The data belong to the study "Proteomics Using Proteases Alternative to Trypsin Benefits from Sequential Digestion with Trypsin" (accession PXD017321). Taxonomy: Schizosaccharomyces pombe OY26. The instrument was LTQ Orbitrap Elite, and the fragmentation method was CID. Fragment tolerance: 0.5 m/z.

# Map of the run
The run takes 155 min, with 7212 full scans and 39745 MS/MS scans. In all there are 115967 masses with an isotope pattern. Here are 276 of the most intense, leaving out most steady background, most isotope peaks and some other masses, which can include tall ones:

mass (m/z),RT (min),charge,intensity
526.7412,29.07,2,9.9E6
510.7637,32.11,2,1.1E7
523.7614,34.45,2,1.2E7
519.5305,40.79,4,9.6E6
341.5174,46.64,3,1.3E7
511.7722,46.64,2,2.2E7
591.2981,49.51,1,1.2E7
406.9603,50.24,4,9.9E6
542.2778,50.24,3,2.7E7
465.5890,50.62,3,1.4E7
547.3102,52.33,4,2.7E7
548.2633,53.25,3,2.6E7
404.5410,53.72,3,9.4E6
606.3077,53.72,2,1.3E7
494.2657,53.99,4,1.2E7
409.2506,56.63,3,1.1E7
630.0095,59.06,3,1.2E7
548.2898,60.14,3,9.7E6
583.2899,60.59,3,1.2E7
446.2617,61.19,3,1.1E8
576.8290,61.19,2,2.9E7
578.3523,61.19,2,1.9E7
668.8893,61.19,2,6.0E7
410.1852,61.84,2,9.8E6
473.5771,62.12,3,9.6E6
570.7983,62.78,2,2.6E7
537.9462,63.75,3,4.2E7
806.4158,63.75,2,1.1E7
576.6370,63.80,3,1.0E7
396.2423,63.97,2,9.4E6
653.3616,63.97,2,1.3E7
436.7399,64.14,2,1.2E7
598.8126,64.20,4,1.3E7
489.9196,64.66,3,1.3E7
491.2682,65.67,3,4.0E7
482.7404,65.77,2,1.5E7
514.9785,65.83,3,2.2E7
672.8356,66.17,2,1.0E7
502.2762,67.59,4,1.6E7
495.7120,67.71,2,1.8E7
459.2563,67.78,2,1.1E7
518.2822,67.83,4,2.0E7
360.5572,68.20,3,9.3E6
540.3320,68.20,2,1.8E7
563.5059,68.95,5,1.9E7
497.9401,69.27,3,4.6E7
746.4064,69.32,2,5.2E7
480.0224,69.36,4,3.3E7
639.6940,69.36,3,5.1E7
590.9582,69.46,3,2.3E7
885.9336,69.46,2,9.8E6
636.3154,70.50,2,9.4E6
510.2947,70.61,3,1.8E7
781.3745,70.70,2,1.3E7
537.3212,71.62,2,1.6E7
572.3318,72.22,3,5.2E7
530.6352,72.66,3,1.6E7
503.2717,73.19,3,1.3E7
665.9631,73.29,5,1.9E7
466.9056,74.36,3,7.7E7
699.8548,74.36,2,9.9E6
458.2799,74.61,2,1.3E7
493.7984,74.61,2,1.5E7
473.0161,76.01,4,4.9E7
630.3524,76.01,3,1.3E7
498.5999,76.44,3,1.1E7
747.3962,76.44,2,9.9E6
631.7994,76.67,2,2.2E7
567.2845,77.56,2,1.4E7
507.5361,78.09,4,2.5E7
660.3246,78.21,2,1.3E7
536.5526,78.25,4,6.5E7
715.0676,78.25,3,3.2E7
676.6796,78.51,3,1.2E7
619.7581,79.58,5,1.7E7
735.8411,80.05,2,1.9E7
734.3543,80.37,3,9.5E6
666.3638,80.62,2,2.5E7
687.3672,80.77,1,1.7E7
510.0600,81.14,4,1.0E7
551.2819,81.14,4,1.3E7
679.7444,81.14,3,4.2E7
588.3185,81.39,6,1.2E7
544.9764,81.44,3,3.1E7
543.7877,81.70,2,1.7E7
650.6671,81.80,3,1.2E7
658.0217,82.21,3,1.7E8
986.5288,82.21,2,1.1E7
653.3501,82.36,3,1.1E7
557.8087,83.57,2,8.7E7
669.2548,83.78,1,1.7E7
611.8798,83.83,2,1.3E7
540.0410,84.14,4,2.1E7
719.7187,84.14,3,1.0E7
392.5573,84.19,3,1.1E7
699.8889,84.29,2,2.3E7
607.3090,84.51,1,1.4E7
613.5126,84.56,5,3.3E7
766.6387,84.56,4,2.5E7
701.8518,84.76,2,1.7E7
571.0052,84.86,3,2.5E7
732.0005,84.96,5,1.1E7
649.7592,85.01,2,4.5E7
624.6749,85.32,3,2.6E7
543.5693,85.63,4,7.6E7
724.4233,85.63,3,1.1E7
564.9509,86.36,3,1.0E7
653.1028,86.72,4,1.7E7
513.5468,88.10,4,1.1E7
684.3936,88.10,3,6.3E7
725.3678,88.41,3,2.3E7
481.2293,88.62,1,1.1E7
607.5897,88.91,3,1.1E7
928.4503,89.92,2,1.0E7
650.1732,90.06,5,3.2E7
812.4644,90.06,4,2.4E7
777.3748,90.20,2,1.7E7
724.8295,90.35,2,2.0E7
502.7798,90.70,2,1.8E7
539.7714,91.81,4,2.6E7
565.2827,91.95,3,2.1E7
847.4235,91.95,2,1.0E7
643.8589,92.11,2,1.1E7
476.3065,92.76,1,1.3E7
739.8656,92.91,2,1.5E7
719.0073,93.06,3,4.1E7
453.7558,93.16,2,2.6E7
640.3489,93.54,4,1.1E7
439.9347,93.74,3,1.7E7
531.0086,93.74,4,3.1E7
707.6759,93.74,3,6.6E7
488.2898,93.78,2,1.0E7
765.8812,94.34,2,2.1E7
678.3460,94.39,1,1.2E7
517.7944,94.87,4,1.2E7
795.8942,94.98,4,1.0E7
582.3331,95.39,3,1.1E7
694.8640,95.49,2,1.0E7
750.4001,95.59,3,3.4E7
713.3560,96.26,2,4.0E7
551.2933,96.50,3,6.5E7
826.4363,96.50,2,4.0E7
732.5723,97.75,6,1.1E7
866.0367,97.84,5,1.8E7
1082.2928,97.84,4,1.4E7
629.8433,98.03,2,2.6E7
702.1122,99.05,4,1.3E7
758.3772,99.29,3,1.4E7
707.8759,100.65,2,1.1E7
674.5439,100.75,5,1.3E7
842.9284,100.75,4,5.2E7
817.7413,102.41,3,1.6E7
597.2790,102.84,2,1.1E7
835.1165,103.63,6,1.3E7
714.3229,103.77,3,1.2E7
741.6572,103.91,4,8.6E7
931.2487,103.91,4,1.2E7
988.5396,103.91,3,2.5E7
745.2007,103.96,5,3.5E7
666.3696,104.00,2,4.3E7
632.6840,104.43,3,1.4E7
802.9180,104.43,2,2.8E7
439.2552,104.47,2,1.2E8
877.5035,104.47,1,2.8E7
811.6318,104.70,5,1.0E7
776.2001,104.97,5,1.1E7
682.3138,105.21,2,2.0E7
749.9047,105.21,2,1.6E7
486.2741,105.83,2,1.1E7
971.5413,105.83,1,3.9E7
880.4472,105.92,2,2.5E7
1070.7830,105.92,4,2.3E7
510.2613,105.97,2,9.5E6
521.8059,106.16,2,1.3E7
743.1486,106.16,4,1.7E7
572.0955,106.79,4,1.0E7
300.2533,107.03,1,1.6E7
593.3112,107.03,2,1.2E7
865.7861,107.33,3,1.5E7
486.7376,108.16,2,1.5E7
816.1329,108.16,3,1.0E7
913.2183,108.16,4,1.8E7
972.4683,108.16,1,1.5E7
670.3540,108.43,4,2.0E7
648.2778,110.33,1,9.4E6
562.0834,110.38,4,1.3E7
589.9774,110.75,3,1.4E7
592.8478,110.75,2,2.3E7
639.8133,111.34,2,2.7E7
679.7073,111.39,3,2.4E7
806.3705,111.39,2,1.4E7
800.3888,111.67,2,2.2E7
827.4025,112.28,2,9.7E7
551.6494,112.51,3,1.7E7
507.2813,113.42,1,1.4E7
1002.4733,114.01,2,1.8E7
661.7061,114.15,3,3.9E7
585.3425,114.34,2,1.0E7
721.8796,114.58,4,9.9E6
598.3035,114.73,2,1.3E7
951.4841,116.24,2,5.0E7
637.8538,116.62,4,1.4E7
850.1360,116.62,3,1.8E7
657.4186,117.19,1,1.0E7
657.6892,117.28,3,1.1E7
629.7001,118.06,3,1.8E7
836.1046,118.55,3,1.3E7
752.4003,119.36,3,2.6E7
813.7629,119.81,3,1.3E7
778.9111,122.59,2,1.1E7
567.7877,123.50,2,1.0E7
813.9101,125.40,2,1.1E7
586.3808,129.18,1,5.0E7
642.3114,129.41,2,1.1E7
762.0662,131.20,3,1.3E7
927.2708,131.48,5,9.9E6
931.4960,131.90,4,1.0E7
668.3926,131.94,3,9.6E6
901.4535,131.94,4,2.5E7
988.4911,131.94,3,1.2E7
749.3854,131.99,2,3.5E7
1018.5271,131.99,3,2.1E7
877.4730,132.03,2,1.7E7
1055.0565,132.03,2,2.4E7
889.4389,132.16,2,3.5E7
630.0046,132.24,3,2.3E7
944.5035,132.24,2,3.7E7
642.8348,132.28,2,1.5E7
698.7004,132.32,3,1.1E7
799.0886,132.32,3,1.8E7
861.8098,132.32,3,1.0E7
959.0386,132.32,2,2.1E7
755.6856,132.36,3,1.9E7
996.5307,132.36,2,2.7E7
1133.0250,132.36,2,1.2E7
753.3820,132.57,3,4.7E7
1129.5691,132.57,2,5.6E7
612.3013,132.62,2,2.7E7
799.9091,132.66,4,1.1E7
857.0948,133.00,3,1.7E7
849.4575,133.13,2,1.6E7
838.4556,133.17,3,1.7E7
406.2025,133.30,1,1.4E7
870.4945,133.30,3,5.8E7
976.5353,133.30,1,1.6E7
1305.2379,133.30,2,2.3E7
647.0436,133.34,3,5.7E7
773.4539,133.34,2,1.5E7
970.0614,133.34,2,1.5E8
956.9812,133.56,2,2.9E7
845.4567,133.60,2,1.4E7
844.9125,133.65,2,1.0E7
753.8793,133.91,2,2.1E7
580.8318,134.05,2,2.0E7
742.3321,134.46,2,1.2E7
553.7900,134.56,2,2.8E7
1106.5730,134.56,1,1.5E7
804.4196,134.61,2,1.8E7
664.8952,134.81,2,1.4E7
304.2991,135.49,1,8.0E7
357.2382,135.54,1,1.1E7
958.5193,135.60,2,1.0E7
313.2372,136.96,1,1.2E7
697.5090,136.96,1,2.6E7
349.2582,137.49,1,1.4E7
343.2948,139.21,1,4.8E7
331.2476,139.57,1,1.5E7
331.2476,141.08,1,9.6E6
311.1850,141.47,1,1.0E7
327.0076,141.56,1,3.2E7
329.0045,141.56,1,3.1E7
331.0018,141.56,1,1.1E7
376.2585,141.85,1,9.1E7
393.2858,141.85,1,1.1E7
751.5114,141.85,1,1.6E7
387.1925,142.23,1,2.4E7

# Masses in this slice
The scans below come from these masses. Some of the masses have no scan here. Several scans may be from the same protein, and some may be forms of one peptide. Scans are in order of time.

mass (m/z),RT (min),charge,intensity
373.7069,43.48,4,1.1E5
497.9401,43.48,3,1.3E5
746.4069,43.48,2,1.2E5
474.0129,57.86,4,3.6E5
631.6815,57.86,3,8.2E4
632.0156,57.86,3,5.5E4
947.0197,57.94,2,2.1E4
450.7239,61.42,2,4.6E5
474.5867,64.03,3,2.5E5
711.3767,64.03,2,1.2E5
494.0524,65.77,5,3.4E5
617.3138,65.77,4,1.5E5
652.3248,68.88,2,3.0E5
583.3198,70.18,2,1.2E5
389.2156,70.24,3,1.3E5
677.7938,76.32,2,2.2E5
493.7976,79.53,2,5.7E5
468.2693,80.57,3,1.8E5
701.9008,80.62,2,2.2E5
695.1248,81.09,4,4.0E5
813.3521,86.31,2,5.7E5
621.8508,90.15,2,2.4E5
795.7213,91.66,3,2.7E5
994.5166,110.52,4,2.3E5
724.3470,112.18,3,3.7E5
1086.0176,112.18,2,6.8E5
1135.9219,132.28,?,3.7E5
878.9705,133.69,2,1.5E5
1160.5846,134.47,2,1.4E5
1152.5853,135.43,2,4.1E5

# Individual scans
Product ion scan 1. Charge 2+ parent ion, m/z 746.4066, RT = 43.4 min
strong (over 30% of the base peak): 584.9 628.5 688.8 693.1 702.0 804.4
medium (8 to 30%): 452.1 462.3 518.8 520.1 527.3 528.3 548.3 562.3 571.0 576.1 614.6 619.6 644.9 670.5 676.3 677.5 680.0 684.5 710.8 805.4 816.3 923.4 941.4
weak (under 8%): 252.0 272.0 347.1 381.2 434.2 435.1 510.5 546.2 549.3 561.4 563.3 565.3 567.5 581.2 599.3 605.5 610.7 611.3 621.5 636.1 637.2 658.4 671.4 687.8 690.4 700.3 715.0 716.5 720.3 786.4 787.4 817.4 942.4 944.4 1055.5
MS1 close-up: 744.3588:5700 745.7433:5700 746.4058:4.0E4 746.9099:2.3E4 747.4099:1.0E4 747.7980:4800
Fragment annotation:
816.3 y7
944.4 y8 +K
688.8 y11(2+) +RYI
272.0 b2 +DR
548.3 b4 +YI
676.3 b5 +K
804.4 b6 +K
941.4 b7 +H
1055.5 b8 +N
584.9 b9(2+) +I
628.5 b10(2+) +S
702.0 b11(2+) +F
680.0 y11-H2O(2+)
658.4 b5-H2O
786.4 b6-H2O
923.4 b7-H2O
520.1 a4
549.3 b4 iso1
677.5 b5 iso1
805.4 b6 iso1
817.4 y7 iso1
942.4 b7 iso1
What it could be:
- DRYIKKHNISFA (very strong)
From: ATP-dependent RNA helicase dbp3 (dbp3, Q10202)

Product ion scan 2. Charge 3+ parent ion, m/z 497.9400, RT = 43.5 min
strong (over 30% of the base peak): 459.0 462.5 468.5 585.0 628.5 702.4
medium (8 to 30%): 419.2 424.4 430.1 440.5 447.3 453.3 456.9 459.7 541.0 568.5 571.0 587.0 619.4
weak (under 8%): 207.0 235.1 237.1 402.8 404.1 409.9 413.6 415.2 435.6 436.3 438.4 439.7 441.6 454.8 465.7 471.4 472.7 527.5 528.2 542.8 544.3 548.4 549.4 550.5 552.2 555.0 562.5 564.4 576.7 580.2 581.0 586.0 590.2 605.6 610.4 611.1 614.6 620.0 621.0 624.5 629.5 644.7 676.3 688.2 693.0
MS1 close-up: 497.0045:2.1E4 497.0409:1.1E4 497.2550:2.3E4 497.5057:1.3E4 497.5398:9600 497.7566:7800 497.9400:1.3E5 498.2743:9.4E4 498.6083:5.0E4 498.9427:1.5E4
The same neutral mass as scan 1, at another charge and at about the same time. The peaks in common include scan 1's b4, b5, b9(2+) and b10(2+).
Fragment annotation:
237.1 y2 +FA
459.7 y11(3+)
548.4 b4
676.3 b5 +K
585.0 b9(2+)
628.5 b10(2+) +S
468.5 b11(3+) +F
619.4 b10-H2O(2+)
419.2 y4-H2O or b10(3+)
462.5 b7-H2O(2+) or b11-H2O(3+)
What it could be:
- DRYIKKHNISFA (very strong)
From: ATP-dependent RNA helicase dbp3 (dbp3, Q10202)

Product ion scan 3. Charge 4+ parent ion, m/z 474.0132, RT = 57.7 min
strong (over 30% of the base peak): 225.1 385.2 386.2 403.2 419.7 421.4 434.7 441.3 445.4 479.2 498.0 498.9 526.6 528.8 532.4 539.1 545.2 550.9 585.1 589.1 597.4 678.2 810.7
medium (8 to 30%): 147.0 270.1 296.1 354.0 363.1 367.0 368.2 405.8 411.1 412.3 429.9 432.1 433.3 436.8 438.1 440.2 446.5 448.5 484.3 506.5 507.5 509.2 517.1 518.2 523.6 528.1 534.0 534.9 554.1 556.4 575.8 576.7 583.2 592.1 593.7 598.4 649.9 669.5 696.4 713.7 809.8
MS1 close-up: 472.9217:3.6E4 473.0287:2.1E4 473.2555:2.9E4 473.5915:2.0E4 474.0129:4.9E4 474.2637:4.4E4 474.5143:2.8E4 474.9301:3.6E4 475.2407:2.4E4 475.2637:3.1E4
Fragment annotation:
147.0 y1 +Q
479.2 y8(2+)
528.8 y9(2+) +V
585.1 y10(2+) +L
678.2 y12(2+) +GE
713.7 y13(2+) +A
550.9 y15(3+) +SH
539.1 b5
270.1 b5(2+)
363.1 b7(2+) +GE
419.7 b8(2+) +L
526.6 b10(2+) +VN
575.8 b11(2+) +V
809.8 b15(2+)
What it could be:
- DKSHAGELVNVLRQAKQ (very strong)
From: ATP-dependent RNA helicase dbp3 (dbp3, Q10202)

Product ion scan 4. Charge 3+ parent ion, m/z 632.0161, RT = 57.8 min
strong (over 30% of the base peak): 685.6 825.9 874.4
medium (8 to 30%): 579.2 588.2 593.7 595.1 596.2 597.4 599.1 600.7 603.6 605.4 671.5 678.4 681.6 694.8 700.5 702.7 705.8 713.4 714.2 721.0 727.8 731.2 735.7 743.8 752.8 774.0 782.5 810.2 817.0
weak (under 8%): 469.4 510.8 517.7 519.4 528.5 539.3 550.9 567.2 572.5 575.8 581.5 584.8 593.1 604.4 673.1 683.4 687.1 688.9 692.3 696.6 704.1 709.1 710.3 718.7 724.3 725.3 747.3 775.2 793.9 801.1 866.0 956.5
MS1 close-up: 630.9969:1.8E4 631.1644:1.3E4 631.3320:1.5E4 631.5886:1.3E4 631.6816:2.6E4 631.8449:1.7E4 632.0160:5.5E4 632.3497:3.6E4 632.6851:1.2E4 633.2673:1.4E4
Fragment annotation:
956.5 y8
528.5 y9(2+) +V
713.4 y13(2+)
825.9 y15(2+) +SH
539.3 b5
810.2 b15(2+)
874.4 b16(2+) +K
579.2 b6-NH3
What it could be:
- DKSHAGELVNVLRQAKQ isolated at M+1 (very strong)
From: ATP-dependent RNA helicase dbp3 (dbp3, Q10202)

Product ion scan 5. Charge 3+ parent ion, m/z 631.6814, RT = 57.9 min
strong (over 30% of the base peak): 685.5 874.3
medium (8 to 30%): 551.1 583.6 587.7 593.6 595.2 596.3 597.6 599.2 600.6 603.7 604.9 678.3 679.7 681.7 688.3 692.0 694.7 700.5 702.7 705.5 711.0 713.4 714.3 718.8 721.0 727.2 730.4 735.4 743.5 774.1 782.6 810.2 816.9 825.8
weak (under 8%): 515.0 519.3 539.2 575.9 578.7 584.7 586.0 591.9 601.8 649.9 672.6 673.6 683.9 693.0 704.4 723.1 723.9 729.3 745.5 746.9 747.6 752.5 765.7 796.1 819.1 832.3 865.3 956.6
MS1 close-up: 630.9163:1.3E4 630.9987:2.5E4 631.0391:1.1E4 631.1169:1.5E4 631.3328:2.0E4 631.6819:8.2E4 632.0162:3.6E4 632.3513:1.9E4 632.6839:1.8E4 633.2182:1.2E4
Same neutral mass as scan 3, in a different charge state and at about the same time. Shared peaks include scan 3's b5, b15(2+) and y13(2+).
Fragment annotation:
743.5 y6
956.6 y8 +NV
713.4 y13(2+)
539.2 b5
596.3 b6 +G
810.2 b15(2+)
874.3 b16(2+) +K
What it could be:
- DKSHAGELVNVLRQAKQ (very strong)
From: ATP-dependent RNA helicase dbp3 (dbp3, Q10202)

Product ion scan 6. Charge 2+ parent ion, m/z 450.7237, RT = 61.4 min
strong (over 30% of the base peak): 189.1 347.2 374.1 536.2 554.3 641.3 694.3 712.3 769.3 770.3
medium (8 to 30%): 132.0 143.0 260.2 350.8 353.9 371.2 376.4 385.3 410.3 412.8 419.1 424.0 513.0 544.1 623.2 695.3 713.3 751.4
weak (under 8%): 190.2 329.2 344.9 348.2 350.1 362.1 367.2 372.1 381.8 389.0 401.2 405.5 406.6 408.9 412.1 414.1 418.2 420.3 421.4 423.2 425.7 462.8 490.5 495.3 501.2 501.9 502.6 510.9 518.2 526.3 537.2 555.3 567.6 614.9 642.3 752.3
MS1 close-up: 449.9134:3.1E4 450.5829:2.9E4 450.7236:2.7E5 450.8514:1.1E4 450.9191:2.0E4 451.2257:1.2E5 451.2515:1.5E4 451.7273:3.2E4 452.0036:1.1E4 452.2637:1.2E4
Fragment annotation:
132.0 y1 +L
260.2 y3 +AG
347.2 y4 +S
554.3 b5
641.3 b6 +S
712.3 b7 +A
769.3 b8 +G
385.3 b8(2+)
329.2 y4-H2O
423.2 b4-H2O
536.2 b5-H2O
623.2 b6-H2O
694.3 b7-H2O
751.4 b8-H2O
189.1 a2 or y2
537.2 b5-H2O iso1
555.3 b5 iso1
642.3 b6 iso1
695.3 b7-H2O iso1
713.3 b7 iso1
752.3 b8-H2O iso1
770.3 b8 iso1
What it could be:
- DTHSISAGL (very strong)
From: Tryptophan synthase (trp2, O13831)

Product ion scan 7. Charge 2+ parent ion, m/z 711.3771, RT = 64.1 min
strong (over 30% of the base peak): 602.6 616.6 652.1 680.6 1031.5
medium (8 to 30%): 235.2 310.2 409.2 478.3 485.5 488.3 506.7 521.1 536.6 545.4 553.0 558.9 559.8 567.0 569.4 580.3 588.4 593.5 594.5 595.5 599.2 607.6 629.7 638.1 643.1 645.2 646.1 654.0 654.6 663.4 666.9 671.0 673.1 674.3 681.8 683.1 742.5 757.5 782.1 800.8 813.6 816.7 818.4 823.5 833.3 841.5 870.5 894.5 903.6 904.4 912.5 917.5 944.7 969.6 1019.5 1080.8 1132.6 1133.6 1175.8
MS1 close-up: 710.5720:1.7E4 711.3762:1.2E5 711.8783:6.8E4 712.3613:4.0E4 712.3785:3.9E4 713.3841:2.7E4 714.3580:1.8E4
Fragment annotation:
944.7 y9
1031.5 y10 +S
580.3 y11(2+) +K
654.0 y12(2+) +F
478.3 b4
663.4 b6 +GK
823.5 b7 +C(+57.02)
1019.5 b9 +PV
1132.6 b10 +L
616.6 b11(2+) +V
652.1 b12(2+) +A
870.5 y8-NH3
235.2 a2
1133.6 b10 iso1
What it could be:
- DFKSGKC(+57.02)PVLVAT (very strong)
From: ATP-dependent RNA helicase dbp3 (dbp3, Q10202)

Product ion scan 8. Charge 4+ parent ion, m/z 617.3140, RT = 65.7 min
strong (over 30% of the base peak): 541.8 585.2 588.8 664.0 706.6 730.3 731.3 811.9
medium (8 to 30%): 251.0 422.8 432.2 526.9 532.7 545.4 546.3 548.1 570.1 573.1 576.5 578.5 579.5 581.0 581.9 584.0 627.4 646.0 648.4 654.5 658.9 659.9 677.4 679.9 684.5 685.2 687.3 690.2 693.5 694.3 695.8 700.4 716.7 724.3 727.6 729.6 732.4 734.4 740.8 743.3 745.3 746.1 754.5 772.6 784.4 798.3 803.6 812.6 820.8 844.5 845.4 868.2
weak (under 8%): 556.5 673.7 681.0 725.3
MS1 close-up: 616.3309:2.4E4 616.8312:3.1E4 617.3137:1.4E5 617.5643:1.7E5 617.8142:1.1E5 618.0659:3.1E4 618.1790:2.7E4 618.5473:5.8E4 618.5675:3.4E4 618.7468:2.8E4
Fragment annotation:
432.2 y3 +KRE
545.4 y4 +L
731.3 y5 +W
844.5 y6 +I
584.0 y10(2+)
664.0 y11(2+) +C(+57.02)
745.3 y12(2+) +Y
706.6 y17(3+)
743.3 b13(2+)
811.9 b14(2+) +H
541.8 b14(3+)
251.0 a2
730.3 y18(3+) or b6-NH3
732.4 y5 iso1
What it could be:
- DYAKRLTEYC(+57.02)GGAHIWLKRE (very strong)
From: Tryptophan synthase (trp2, O13831)

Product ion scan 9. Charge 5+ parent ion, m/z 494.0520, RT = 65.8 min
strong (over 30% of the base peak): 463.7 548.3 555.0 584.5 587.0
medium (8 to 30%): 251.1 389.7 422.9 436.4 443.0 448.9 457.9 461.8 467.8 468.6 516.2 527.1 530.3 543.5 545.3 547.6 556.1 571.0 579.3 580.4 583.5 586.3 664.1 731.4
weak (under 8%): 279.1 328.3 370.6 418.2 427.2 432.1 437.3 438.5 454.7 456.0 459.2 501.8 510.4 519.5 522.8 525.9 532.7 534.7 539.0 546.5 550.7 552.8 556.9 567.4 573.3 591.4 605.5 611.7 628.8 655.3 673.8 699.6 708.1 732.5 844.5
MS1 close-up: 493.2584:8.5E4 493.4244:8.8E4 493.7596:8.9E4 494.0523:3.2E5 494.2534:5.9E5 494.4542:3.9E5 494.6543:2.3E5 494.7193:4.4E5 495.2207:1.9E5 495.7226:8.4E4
The same neutral mass as scan 8, in a different charge state and at about the same time. Recurring here: scan 8's y3, y4, y5, y6 and y11(2+).
Fragment annotation:
432.1 y3 +KRE
545.3 y4 +L
731.4 y5 +W
844.5 y6 +I
422.9 y6(2+)
527.1 y8(2+) +AH
389.7 y10(3+) +GG
664.1 y11(2+) +C(+57.02)
443.0 y11(3+)
279.1 b2 +DY
571.0 b9(2+)
251.1 a2
732.5 y5 iso1
What it could be:
- DYAKRLTEYC(+57.02)GGAHIWLKRE (very strong)
From: Tryptophan synthase (trp2, O13831)

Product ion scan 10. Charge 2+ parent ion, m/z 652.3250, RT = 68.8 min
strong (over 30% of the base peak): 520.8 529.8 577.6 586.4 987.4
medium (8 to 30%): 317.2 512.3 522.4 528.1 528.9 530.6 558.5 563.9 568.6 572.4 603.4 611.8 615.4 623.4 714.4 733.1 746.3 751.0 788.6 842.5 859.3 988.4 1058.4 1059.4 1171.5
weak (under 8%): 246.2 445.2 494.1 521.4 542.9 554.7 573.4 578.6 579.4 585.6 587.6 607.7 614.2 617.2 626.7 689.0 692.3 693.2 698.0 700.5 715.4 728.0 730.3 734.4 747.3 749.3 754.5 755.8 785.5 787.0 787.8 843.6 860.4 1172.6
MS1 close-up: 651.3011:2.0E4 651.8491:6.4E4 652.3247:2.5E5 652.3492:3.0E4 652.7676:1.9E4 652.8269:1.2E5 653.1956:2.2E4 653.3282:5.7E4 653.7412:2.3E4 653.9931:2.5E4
Fragment annotation:
246.2 y2 +LN
317.2 y3 +A
445.2 y4 +Q
714.4 y6 +RL
785.5 y7 +A
842.5 y8 +G
746.3 b7
859.3 b8 +L
987.4 b9 +Q
1058.4 b10 +A
1171.5 b11 +L
586.4 b11(2+)
520.8 b10-H2O(2+) or y10-H2O(2+)
529.8 y10(2+) or b10(2+)
715.4 y6 iso1
747.3 b7 iso1
843.6 y8 iso1
860.4 b8 iso1
988.4 b9 iso1
1059.4 b10 iso1
1172.6 b11 iso1
What it could be:
- DMSQGARLQALN (very strong)
From: ATP-dependent RNA helicase dbp3 (dbp3, Q10202)

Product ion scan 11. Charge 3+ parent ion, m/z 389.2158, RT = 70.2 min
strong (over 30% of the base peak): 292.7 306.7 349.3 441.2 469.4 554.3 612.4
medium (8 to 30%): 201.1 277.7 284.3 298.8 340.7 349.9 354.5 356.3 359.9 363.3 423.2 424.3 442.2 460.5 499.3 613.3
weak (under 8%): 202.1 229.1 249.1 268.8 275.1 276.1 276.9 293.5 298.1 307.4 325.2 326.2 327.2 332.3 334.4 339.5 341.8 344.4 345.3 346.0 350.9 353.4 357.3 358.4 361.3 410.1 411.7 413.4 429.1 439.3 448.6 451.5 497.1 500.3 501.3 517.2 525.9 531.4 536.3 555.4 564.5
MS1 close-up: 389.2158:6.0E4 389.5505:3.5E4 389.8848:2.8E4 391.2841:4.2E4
Fragment annotation:
441.2 y4
554.3 y5 +I
277.7 y5(2+)
469.4 y8(2+) +RNI
229.1 b2 +DI
499.3 b4 +RN
612.4 b5 +I
306.7 b5(2+)
363.3 b6(2+) +I
423.2 y4-H2O
201.1 a2
424.3 y4-H2O iso1
442.2 y4 iso1
500.3 b4 iso1
555.4 y5 iso1
613.3 b5 iso1
What it could be:
- DIRNIISHTP (very strong)
From: ATP-dependent RNA helicase dbp3 (dbp3, Q10202)

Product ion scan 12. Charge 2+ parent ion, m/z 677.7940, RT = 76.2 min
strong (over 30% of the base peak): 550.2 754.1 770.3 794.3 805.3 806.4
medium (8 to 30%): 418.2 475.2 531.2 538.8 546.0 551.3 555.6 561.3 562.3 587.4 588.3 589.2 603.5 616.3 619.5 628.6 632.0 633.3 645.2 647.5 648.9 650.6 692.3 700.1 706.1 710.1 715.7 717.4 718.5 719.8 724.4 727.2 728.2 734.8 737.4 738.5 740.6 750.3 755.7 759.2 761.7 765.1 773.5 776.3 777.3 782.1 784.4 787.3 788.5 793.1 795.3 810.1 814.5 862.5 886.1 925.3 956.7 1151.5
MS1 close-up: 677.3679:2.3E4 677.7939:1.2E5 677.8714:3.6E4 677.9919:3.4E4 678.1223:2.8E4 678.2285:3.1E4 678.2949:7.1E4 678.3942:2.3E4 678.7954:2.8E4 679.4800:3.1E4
Fragment annotation:
550.2 y6
794.3 y8 +ML
925.3 y9 +M
561.3 b5
692.3 b6 +M
805.3 b7 +L
1151.5 b10 +GC(+57.02)E
776.3 y8-H2O
787.3 b7-H2O
551.3 y6 iso1
795.3 y8 iso1
806.4 b7 iso1
What it could be:
- DKSVMMLGC(+57.02)EAGG (very strong)
From: Tryptophan synthase (trp2, O13831)

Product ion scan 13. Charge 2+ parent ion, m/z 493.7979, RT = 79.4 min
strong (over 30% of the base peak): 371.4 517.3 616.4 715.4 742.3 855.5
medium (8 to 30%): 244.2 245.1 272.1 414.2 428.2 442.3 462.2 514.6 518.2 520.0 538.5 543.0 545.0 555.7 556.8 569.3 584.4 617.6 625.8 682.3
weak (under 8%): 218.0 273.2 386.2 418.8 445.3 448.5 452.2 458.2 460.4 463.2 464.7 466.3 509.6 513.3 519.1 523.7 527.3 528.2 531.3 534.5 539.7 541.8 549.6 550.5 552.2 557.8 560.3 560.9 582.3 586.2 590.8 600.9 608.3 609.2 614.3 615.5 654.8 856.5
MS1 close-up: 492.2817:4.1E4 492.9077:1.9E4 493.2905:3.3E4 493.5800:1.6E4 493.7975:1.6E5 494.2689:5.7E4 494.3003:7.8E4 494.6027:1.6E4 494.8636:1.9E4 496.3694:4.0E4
Fragment annotation:
245.1 y2 +II
517.3 y5 +GSK
616.4 y6 +V
715.4 y7 +V
272.1 b3 +DGV
527.3 b6 +VVG
614.3 b7 +S
742.3 b8 +K
855.5 b9 +I
452.2 b5-H2O
244.2 a3
442.3 y4-H2O or a5
518.2 y5 iso1
617.6 y6 iso1
856.5 b9 iso1
What it could be:
- DGVVVGSKII (very strong)
From: Tryptophan synthase (trp2, O13831)

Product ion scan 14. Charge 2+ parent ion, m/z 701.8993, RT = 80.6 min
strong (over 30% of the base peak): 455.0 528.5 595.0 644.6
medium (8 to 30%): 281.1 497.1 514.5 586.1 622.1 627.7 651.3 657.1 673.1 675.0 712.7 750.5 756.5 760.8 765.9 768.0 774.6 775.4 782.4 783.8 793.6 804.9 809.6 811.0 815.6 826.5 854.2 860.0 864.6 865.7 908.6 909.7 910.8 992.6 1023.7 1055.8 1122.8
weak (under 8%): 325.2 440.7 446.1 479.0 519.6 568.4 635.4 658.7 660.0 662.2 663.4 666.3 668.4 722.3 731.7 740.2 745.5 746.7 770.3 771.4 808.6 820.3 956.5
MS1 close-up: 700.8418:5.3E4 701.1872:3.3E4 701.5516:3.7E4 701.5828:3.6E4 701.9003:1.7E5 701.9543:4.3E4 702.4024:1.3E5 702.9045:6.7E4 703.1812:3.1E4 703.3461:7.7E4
Fragment annotation:
281.1 y2 +FD
722.3 y6
793.6 y7 +A
864.6 y8 +A
992.6 y9 +K
497.1 y9(2+)
595.0 y11(2+) +PV
644.6 y12(2+) +V
782.4 b8
1023.7 b10 +KI
1122.8 b11 +V
663.4 b7-H2O
865.7 y8 iso1
What it could be:
- DVPVKAATKIVFD (very strong)
From: ATP-dependent RNA helicase dbp3 (dbp3, Q10202)

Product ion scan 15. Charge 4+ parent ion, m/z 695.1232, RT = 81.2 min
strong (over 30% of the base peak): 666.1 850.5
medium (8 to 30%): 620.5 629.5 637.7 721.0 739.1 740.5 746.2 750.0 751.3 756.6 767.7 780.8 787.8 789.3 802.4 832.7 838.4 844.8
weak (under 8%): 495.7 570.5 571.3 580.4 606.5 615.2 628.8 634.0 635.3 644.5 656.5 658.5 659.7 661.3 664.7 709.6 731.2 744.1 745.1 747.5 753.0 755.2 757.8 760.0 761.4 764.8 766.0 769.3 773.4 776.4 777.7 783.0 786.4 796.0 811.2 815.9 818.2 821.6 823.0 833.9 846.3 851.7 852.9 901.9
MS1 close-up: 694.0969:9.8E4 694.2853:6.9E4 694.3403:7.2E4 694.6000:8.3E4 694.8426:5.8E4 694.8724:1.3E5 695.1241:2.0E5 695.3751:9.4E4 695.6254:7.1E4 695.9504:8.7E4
Fragment annotation:
666.1 y6
What it could be:
- DVVGIAETGSGKTVAFGIPALQYLNGLS (weak)
From: ATP-dependent RNA helicase dbp3 (dbp3, Q10202), if the peptide is right

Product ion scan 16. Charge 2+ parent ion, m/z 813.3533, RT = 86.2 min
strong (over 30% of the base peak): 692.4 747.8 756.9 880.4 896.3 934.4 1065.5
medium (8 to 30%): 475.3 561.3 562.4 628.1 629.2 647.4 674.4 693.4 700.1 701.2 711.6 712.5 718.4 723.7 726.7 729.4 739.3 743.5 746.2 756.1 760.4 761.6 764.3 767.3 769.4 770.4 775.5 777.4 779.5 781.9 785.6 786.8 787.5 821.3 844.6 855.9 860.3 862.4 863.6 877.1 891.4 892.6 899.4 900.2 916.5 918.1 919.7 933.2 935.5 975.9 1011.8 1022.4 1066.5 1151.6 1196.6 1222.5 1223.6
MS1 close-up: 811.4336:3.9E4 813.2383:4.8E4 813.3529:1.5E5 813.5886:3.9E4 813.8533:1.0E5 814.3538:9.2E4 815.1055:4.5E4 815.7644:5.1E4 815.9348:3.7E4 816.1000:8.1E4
Compared with scan 12, the neutral mass is about 271.12 Da heavier. Recurring here: scan 12's b5, b6 and b10. Shifted by that mass: scan 12's y6 to 821.3 (y9 here), y8 to 1065.5 (y11 here), y9 to 1196.6 (y12 here).
Fragment annotation:
475.3 y6
764.3 y8 +C(+57.02)E
821.3 y9 +G
934.4 y10 +L
1065.5 y11 +M
1196.6 y12 +M
756.1 y15(2+) +KSV
561.3 b5
692.4 b6 +M
862.4 b8 +LG
1022.4 b9 +C(+57.02)
1151.6 b10 +E
1222.5 b11 +A
674.4 b6-H2O
777.4 a7
693.4 b6 iso1
935.5 y10 iso1
1066.5 y11 iso1
1223.6 b11 iso1
What it could be:
- DKSVMMLGC(+57.02)EAGGDGV (very strong)
From: Tryptophan synthase (trp2, O13831)

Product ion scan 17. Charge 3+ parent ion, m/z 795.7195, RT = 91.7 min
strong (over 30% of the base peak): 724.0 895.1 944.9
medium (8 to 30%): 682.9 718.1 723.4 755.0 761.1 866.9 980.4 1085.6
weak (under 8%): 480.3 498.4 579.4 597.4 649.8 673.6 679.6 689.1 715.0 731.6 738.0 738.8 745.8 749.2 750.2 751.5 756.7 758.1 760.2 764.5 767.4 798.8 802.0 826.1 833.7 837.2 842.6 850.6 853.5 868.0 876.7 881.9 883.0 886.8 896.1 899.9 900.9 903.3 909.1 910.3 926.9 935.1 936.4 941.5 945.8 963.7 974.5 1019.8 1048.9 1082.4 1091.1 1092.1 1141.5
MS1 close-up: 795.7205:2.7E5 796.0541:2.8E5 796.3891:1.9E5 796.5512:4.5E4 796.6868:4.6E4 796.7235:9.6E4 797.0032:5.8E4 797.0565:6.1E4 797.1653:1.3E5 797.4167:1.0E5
Fragment annotation:
866.9 y16(2+)
895.1 y17(2+) +G
944.9 y18(2+) +V
724.0 y21(3+) +PLA
498.4 b5
597.4 b6 +V
761.1 b22(3+)
718.1 y21-H2O(3+) or y21-NH3(3+)
980.4 y19(2+) or y9-NH3
What it could be:
- DTPLAVGFGVNTSEHFHQVGSVS (strong)
From: Tryptophan synthase (trp2, O13831)

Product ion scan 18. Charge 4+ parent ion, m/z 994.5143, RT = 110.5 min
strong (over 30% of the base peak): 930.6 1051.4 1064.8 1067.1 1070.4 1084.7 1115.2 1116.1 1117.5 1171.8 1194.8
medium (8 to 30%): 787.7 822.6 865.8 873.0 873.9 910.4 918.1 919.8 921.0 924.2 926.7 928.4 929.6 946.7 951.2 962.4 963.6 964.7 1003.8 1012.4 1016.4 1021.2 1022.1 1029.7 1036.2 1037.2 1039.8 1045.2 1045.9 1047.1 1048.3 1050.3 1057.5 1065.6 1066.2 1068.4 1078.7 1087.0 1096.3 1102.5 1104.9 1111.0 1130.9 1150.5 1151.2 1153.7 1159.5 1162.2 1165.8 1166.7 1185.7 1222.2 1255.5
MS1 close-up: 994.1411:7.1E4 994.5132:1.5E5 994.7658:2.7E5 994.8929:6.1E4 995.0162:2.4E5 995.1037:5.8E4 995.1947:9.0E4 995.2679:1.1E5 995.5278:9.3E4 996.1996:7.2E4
Fragment annotation:
1036.2 y18(2+)
1064.8 y19(2+) +G
1115.2 y20(2+) +T
1255.5 b11
924.2 b18(2+)
What it could be:
- DSFIYVVSRMGSTGSSATGVINTALPQLC(+57.02)QRVRKFAG isolated at M+1 (moderate)
- DSFIYVVSRMGSTGSSATGVIN(+0.98)TALPQLC(+57.02)QRVRKFAG (very weak)
From: Tryptophan synthase (trp2, O13831), if the peptide is right

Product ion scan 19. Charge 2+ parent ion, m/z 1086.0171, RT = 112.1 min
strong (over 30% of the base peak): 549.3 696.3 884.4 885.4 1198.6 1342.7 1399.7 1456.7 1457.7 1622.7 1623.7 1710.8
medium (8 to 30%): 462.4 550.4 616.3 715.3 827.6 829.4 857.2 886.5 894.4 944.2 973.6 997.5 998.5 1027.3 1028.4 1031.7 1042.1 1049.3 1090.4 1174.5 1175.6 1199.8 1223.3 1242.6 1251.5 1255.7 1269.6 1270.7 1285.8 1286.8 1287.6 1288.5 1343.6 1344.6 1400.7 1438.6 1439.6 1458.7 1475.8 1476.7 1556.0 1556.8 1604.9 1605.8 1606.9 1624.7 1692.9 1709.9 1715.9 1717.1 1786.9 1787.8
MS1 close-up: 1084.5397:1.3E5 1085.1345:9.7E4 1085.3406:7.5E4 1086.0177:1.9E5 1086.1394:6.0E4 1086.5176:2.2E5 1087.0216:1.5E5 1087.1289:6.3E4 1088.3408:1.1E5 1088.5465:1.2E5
Fragment annotation:
462.4 y4
549.3 y5 +S
696.3 y6 +F
827.6 y7 +M
884.4 y8 +G
997.5 y9 +I
1198.6 y11 +NS
1285.8 y12 +S
1342.7 y13 +G
1399.7 y14 +G
1456.7 y15 +G
1715.9 y17 +C(+57.02)V
1786.9 y18 +A
616.3 b6
715.3 b7 +V
829.4 b9 +GG
886.5 b10 +G
1174.5 b13 +SNS
1287.6 b14 +I
1475.8 b16 +GM
1622.7 b17 +F
1709.9 b18 +S
1269.6 b14-H2O
1605.8 b17-NH3
550.4 y5 iso1
885.4 y8 iso1
998.5 y9 iso1
1199.8 y11 iso1
1270.7 b14-H2O iso1
1286.8 y12 iso1
1288.5 b14 iso1
1343.6 y13 iso1
1400.7 y14 iso1
1457.7 y15 iso1
1476.7 b16 iso1
1606.9 b17-NH3 iso1
1623.7 b17 iso1
1710.8 b18 iso1
1787.8 y18 iso1
What it could be:
- DAVVAC(+57.02)VGGGSNSIGMFSPFKA (very strong)
From: Tryptophan synthase (trp2, O13831)

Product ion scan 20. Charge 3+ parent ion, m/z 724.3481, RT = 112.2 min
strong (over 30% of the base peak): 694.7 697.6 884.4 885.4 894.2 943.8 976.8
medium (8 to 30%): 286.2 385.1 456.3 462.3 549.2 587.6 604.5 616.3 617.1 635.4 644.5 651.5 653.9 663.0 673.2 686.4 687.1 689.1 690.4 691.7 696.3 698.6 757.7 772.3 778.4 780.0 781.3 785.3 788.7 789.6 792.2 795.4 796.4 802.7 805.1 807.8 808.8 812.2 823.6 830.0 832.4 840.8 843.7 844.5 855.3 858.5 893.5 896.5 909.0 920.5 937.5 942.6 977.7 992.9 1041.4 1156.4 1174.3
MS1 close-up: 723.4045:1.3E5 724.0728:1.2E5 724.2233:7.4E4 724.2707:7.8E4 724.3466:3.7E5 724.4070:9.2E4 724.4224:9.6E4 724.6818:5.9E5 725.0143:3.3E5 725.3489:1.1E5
The same neutral mass as scan 19, at another charge and at about the same time. Shared peaks include scan 19's b6, y4, y5, y6 and y8.
Fragment annotation:
462.3 y4
549.2 y5 +S
696.3 y6 +F
884.4 y8 +GM
778.4 y16(2+)
858.5 y17(2+) +C(+57.02)
894.2 y18(2+) +A
943.8 y19(2+) +V
385.1 b4
456.3 b5 +A
616.3 b6 +C(+57.02)
772.3 b8 +VG
644.5 b14(2+)
855.3 b18(2+)
1041.4 b21(2+) +PFK
885.4 y8 iso1
What it could be:
- DAVVAC(+57.02)VGGGSNSIGMFSPFKA (very strong)
From: Tryptophan synthase (trp2, O13831)

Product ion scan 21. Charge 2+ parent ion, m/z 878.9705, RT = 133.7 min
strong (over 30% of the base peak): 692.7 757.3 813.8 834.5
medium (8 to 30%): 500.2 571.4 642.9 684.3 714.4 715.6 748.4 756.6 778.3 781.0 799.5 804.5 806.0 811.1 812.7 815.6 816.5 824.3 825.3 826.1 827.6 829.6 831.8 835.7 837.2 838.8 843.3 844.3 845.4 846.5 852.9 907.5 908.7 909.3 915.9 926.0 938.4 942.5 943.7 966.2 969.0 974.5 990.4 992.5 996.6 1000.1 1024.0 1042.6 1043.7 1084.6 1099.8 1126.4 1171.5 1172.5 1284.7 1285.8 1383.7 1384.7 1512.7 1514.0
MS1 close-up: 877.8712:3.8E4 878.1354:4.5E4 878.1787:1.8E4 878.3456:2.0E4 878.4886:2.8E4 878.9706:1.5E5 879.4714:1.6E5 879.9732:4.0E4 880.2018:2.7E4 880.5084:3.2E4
Fragment annotation:
714.4 y6
815.6 y7 +T
1042.6 y9 +NI
500.2 b5
715.6 b7 +SQ
829.6 b8 +N
942.5 b9 +I
1043.7 b10 +T
1171.5 b11 +Q
1284.7 b12 +I
1383.7 b13 +V
1512.7 b14 or y14
1172.5 b11 iso1
1285.8 b12 iso1
1384.7 b13 iso1
What it could be:
- DELAASQNITQIVEIL (strong)
From: ATP-dependent RNA helicase dbp3 (dbp3, Q10202)

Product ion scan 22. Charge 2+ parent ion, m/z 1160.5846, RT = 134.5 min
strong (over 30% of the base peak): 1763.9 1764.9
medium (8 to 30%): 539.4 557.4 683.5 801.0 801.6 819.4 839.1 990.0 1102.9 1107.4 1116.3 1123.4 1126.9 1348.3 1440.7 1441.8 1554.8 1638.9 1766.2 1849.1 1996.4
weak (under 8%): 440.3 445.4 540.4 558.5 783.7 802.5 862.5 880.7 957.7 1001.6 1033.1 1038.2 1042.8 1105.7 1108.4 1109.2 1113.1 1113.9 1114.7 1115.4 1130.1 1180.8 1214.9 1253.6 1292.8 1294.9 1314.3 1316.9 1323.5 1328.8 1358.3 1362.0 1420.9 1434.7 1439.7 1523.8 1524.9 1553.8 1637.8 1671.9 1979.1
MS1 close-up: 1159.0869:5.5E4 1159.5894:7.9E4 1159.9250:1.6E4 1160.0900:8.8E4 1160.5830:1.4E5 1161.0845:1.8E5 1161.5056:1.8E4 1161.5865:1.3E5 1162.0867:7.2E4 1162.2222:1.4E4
Fragment annotation:
683.5 y6
1440.7 y12
1553.8 y13 +I
1763.9 y15 +PI
557.4 b6
880.7 b9 +PII
1523.8 b14
1637.8 b15 +N
1105.7 y9-H2O
539.4 b6-H2O
862.5 b9-H2O
540.4 b6-H2O iso1
558.5 b6 iso1
What it could be:
- DAGVTIPIILM(+15.99)GYYNPIFSYG (strong)
From: Tryptophan synthase (trp2, O13831)

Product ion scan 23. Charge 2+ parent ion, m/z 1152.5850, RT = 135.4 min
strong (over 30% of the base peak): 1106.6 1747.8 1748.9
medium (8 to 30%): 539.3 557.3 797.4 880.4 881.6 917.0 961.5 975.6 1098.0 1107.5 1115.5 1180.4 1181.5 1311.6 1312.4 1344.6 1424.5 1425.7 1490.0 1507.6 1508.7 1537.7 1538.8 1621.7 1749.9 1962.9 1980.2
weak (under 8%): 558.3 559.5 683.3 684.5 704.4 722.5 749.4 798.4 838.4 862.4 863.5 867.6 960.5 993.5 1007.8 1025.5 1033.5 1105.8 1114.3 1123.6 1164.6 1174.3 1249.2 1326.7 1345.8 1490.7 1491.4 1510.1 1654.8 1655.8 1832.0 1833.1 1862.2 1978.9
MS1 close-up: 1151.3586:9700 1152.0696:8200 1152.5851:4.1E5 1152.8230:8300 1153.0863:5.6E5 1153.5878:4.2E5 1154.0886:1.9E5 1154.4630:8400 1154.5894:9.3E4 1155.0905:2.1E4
Compared with scan 22, the neutral mass is about 16.00 Da lighter. Shared peaks include scan 22's b6, b9 and y6. Shifted by that mass: that scan's b14 to 1507.6, b15 to 1621.7, y12 to 1424.5, y13 to 1537.7, y15 to 1747.8.
Fragment annotation:
683.3 y6
797.4 y7 +N
960.5 y8 +Y
1123.6 y9 +Y
1180.4 y10 +G
1311.6 y11 +M
1424.5 y12 +L
1537.7 y13 +I
1747.8 y15 +PI
557.3 b6
880.4 b9 +PII
993.5 b10 +L
1344.6 b13 +MGY
1507.6 b14 +Y
1621.7 b15 +N
1832.0 b17 +PI
1978.9 b18 +F
539.3 b6-H2O
749.4 b8-H2O
862.4 b9-H2O
975.6 b10-H2O
1106.6 b11-H2O
1164.6 b12-NH3
1326.7 b13-H2O
1490.7 b14-NH3
558.3 b6 iso1
798.4 y7 iso1
1107.5 b11-H2O iso1
1345.8 b13 iso1
1538.8 y13 iso1
1833.1 b17 iso1
What it could be:
- DAGVTIPIILMGYYNPIFSYG (very strong)
From: Tryptophan synthase (trp2, O13831)

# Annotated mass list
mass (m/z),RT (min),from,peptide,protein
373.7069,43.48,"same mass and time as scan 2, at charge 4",DRYIKKHNISFA,dbp3
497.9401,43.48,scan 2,DRYIKKHNISFA,dbp3
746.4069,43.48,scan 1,DRYIKKHNISFA,dbp3
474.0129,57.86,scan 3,DKSHAGELVNVLRQAKQ,dbp3
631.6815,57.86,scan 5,DKSHAGELVNVLRQAKQ,dbp3
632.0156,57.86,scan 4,DKSHAGELVNVLRQAKQ isolated at M+1,dbp3
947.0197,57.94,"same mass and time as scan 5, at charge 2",DKSHAGELVNVLRQAKQ,dbp3
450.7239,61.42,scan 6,DTHSISAGL,trp2
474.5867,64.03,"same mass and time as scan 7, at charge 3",DFKSGKC(+57.02)PVLVAT,dbp3
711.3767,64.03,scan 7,DFKSGKC(+57.02)PVLVAT,dbp3
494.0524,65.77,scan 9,DYAKRLTEYC(+57.02)GGAHIWLKRE,trp2
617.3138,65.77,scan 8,DYAKRLTEYC(+57.02)GGAHIWLKRE,trp2
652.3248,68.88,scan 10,DMSQGARLQALN,dbp3
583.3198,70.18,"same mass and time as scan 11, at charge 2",DIRNIISHTP,dbp3
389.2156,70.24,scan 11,DIRNIISHTP,dbp3
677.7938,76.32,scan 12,DKSVMMLGC(+57.02)EAGG,trp2
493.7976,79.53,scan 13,DGVVVGSKII,trp2
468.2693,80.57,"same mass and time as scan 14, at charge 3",DVPVKAATKIVFD,dbp3
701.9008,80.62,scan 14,DVPVKAATKIVFD,dbp3
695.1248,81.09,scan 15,DVVGIAETGSGKTVAFGIPALQYLNGLS (uncertain),"dbp3, if the peptide is right"
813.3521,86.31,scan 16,DKSVMMLGC(+57.02)EAGGDGV,trp2
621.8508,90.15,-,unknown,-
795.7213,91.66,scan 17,DTPLAVGFGVNTSEHFHQVGSVS,trp2
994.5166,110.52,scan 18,DSFIYVVSRMGSTGSSATGVINTALPQLC(+57.02)QRVRKFAG isolated at M+1 (uncertain),"trp2, if the peptide is right"
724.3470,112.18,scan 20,DAVVAC(+57.02)VGGGSNSIGMFSPFKA,trp2
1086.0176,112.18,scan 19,DAVVAC(+57.02)VGGGSNSIGMFSPFKA,trp2
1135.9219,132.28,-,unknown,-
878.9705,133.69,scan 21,DELAASQNITQIVEIL,dbp3
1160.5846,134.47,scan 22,DAGVTIPIILM(+15.99)GYYNPIFSYG,trp2
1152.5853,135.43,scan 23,DAGVTIPIILMGYYNPIFSYG,trp2

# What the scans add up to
- Scans 1, 2, 3, 4, 5, 7, 10, 11, 14 and 21: 7 peptides of ATP-dependent RNA helicase dbp3 (dbp3, Q10202). These scans cover residues 144-155, 329-338, 378-393, 449-473, 524-540 and 566-578 of its 578 residues. Scan 15 may belong here too.
- Scans 6, 8, 9, 12, 13, 16, 17, 19, 20, 22 and 23: 8 peptides of Tryptophan synthase (trp2, O13831). These scans cover residues 91-111, 209-241, 353-372, 519-556 and 590-598 of its 697 residues. Scan 18 may belong here too.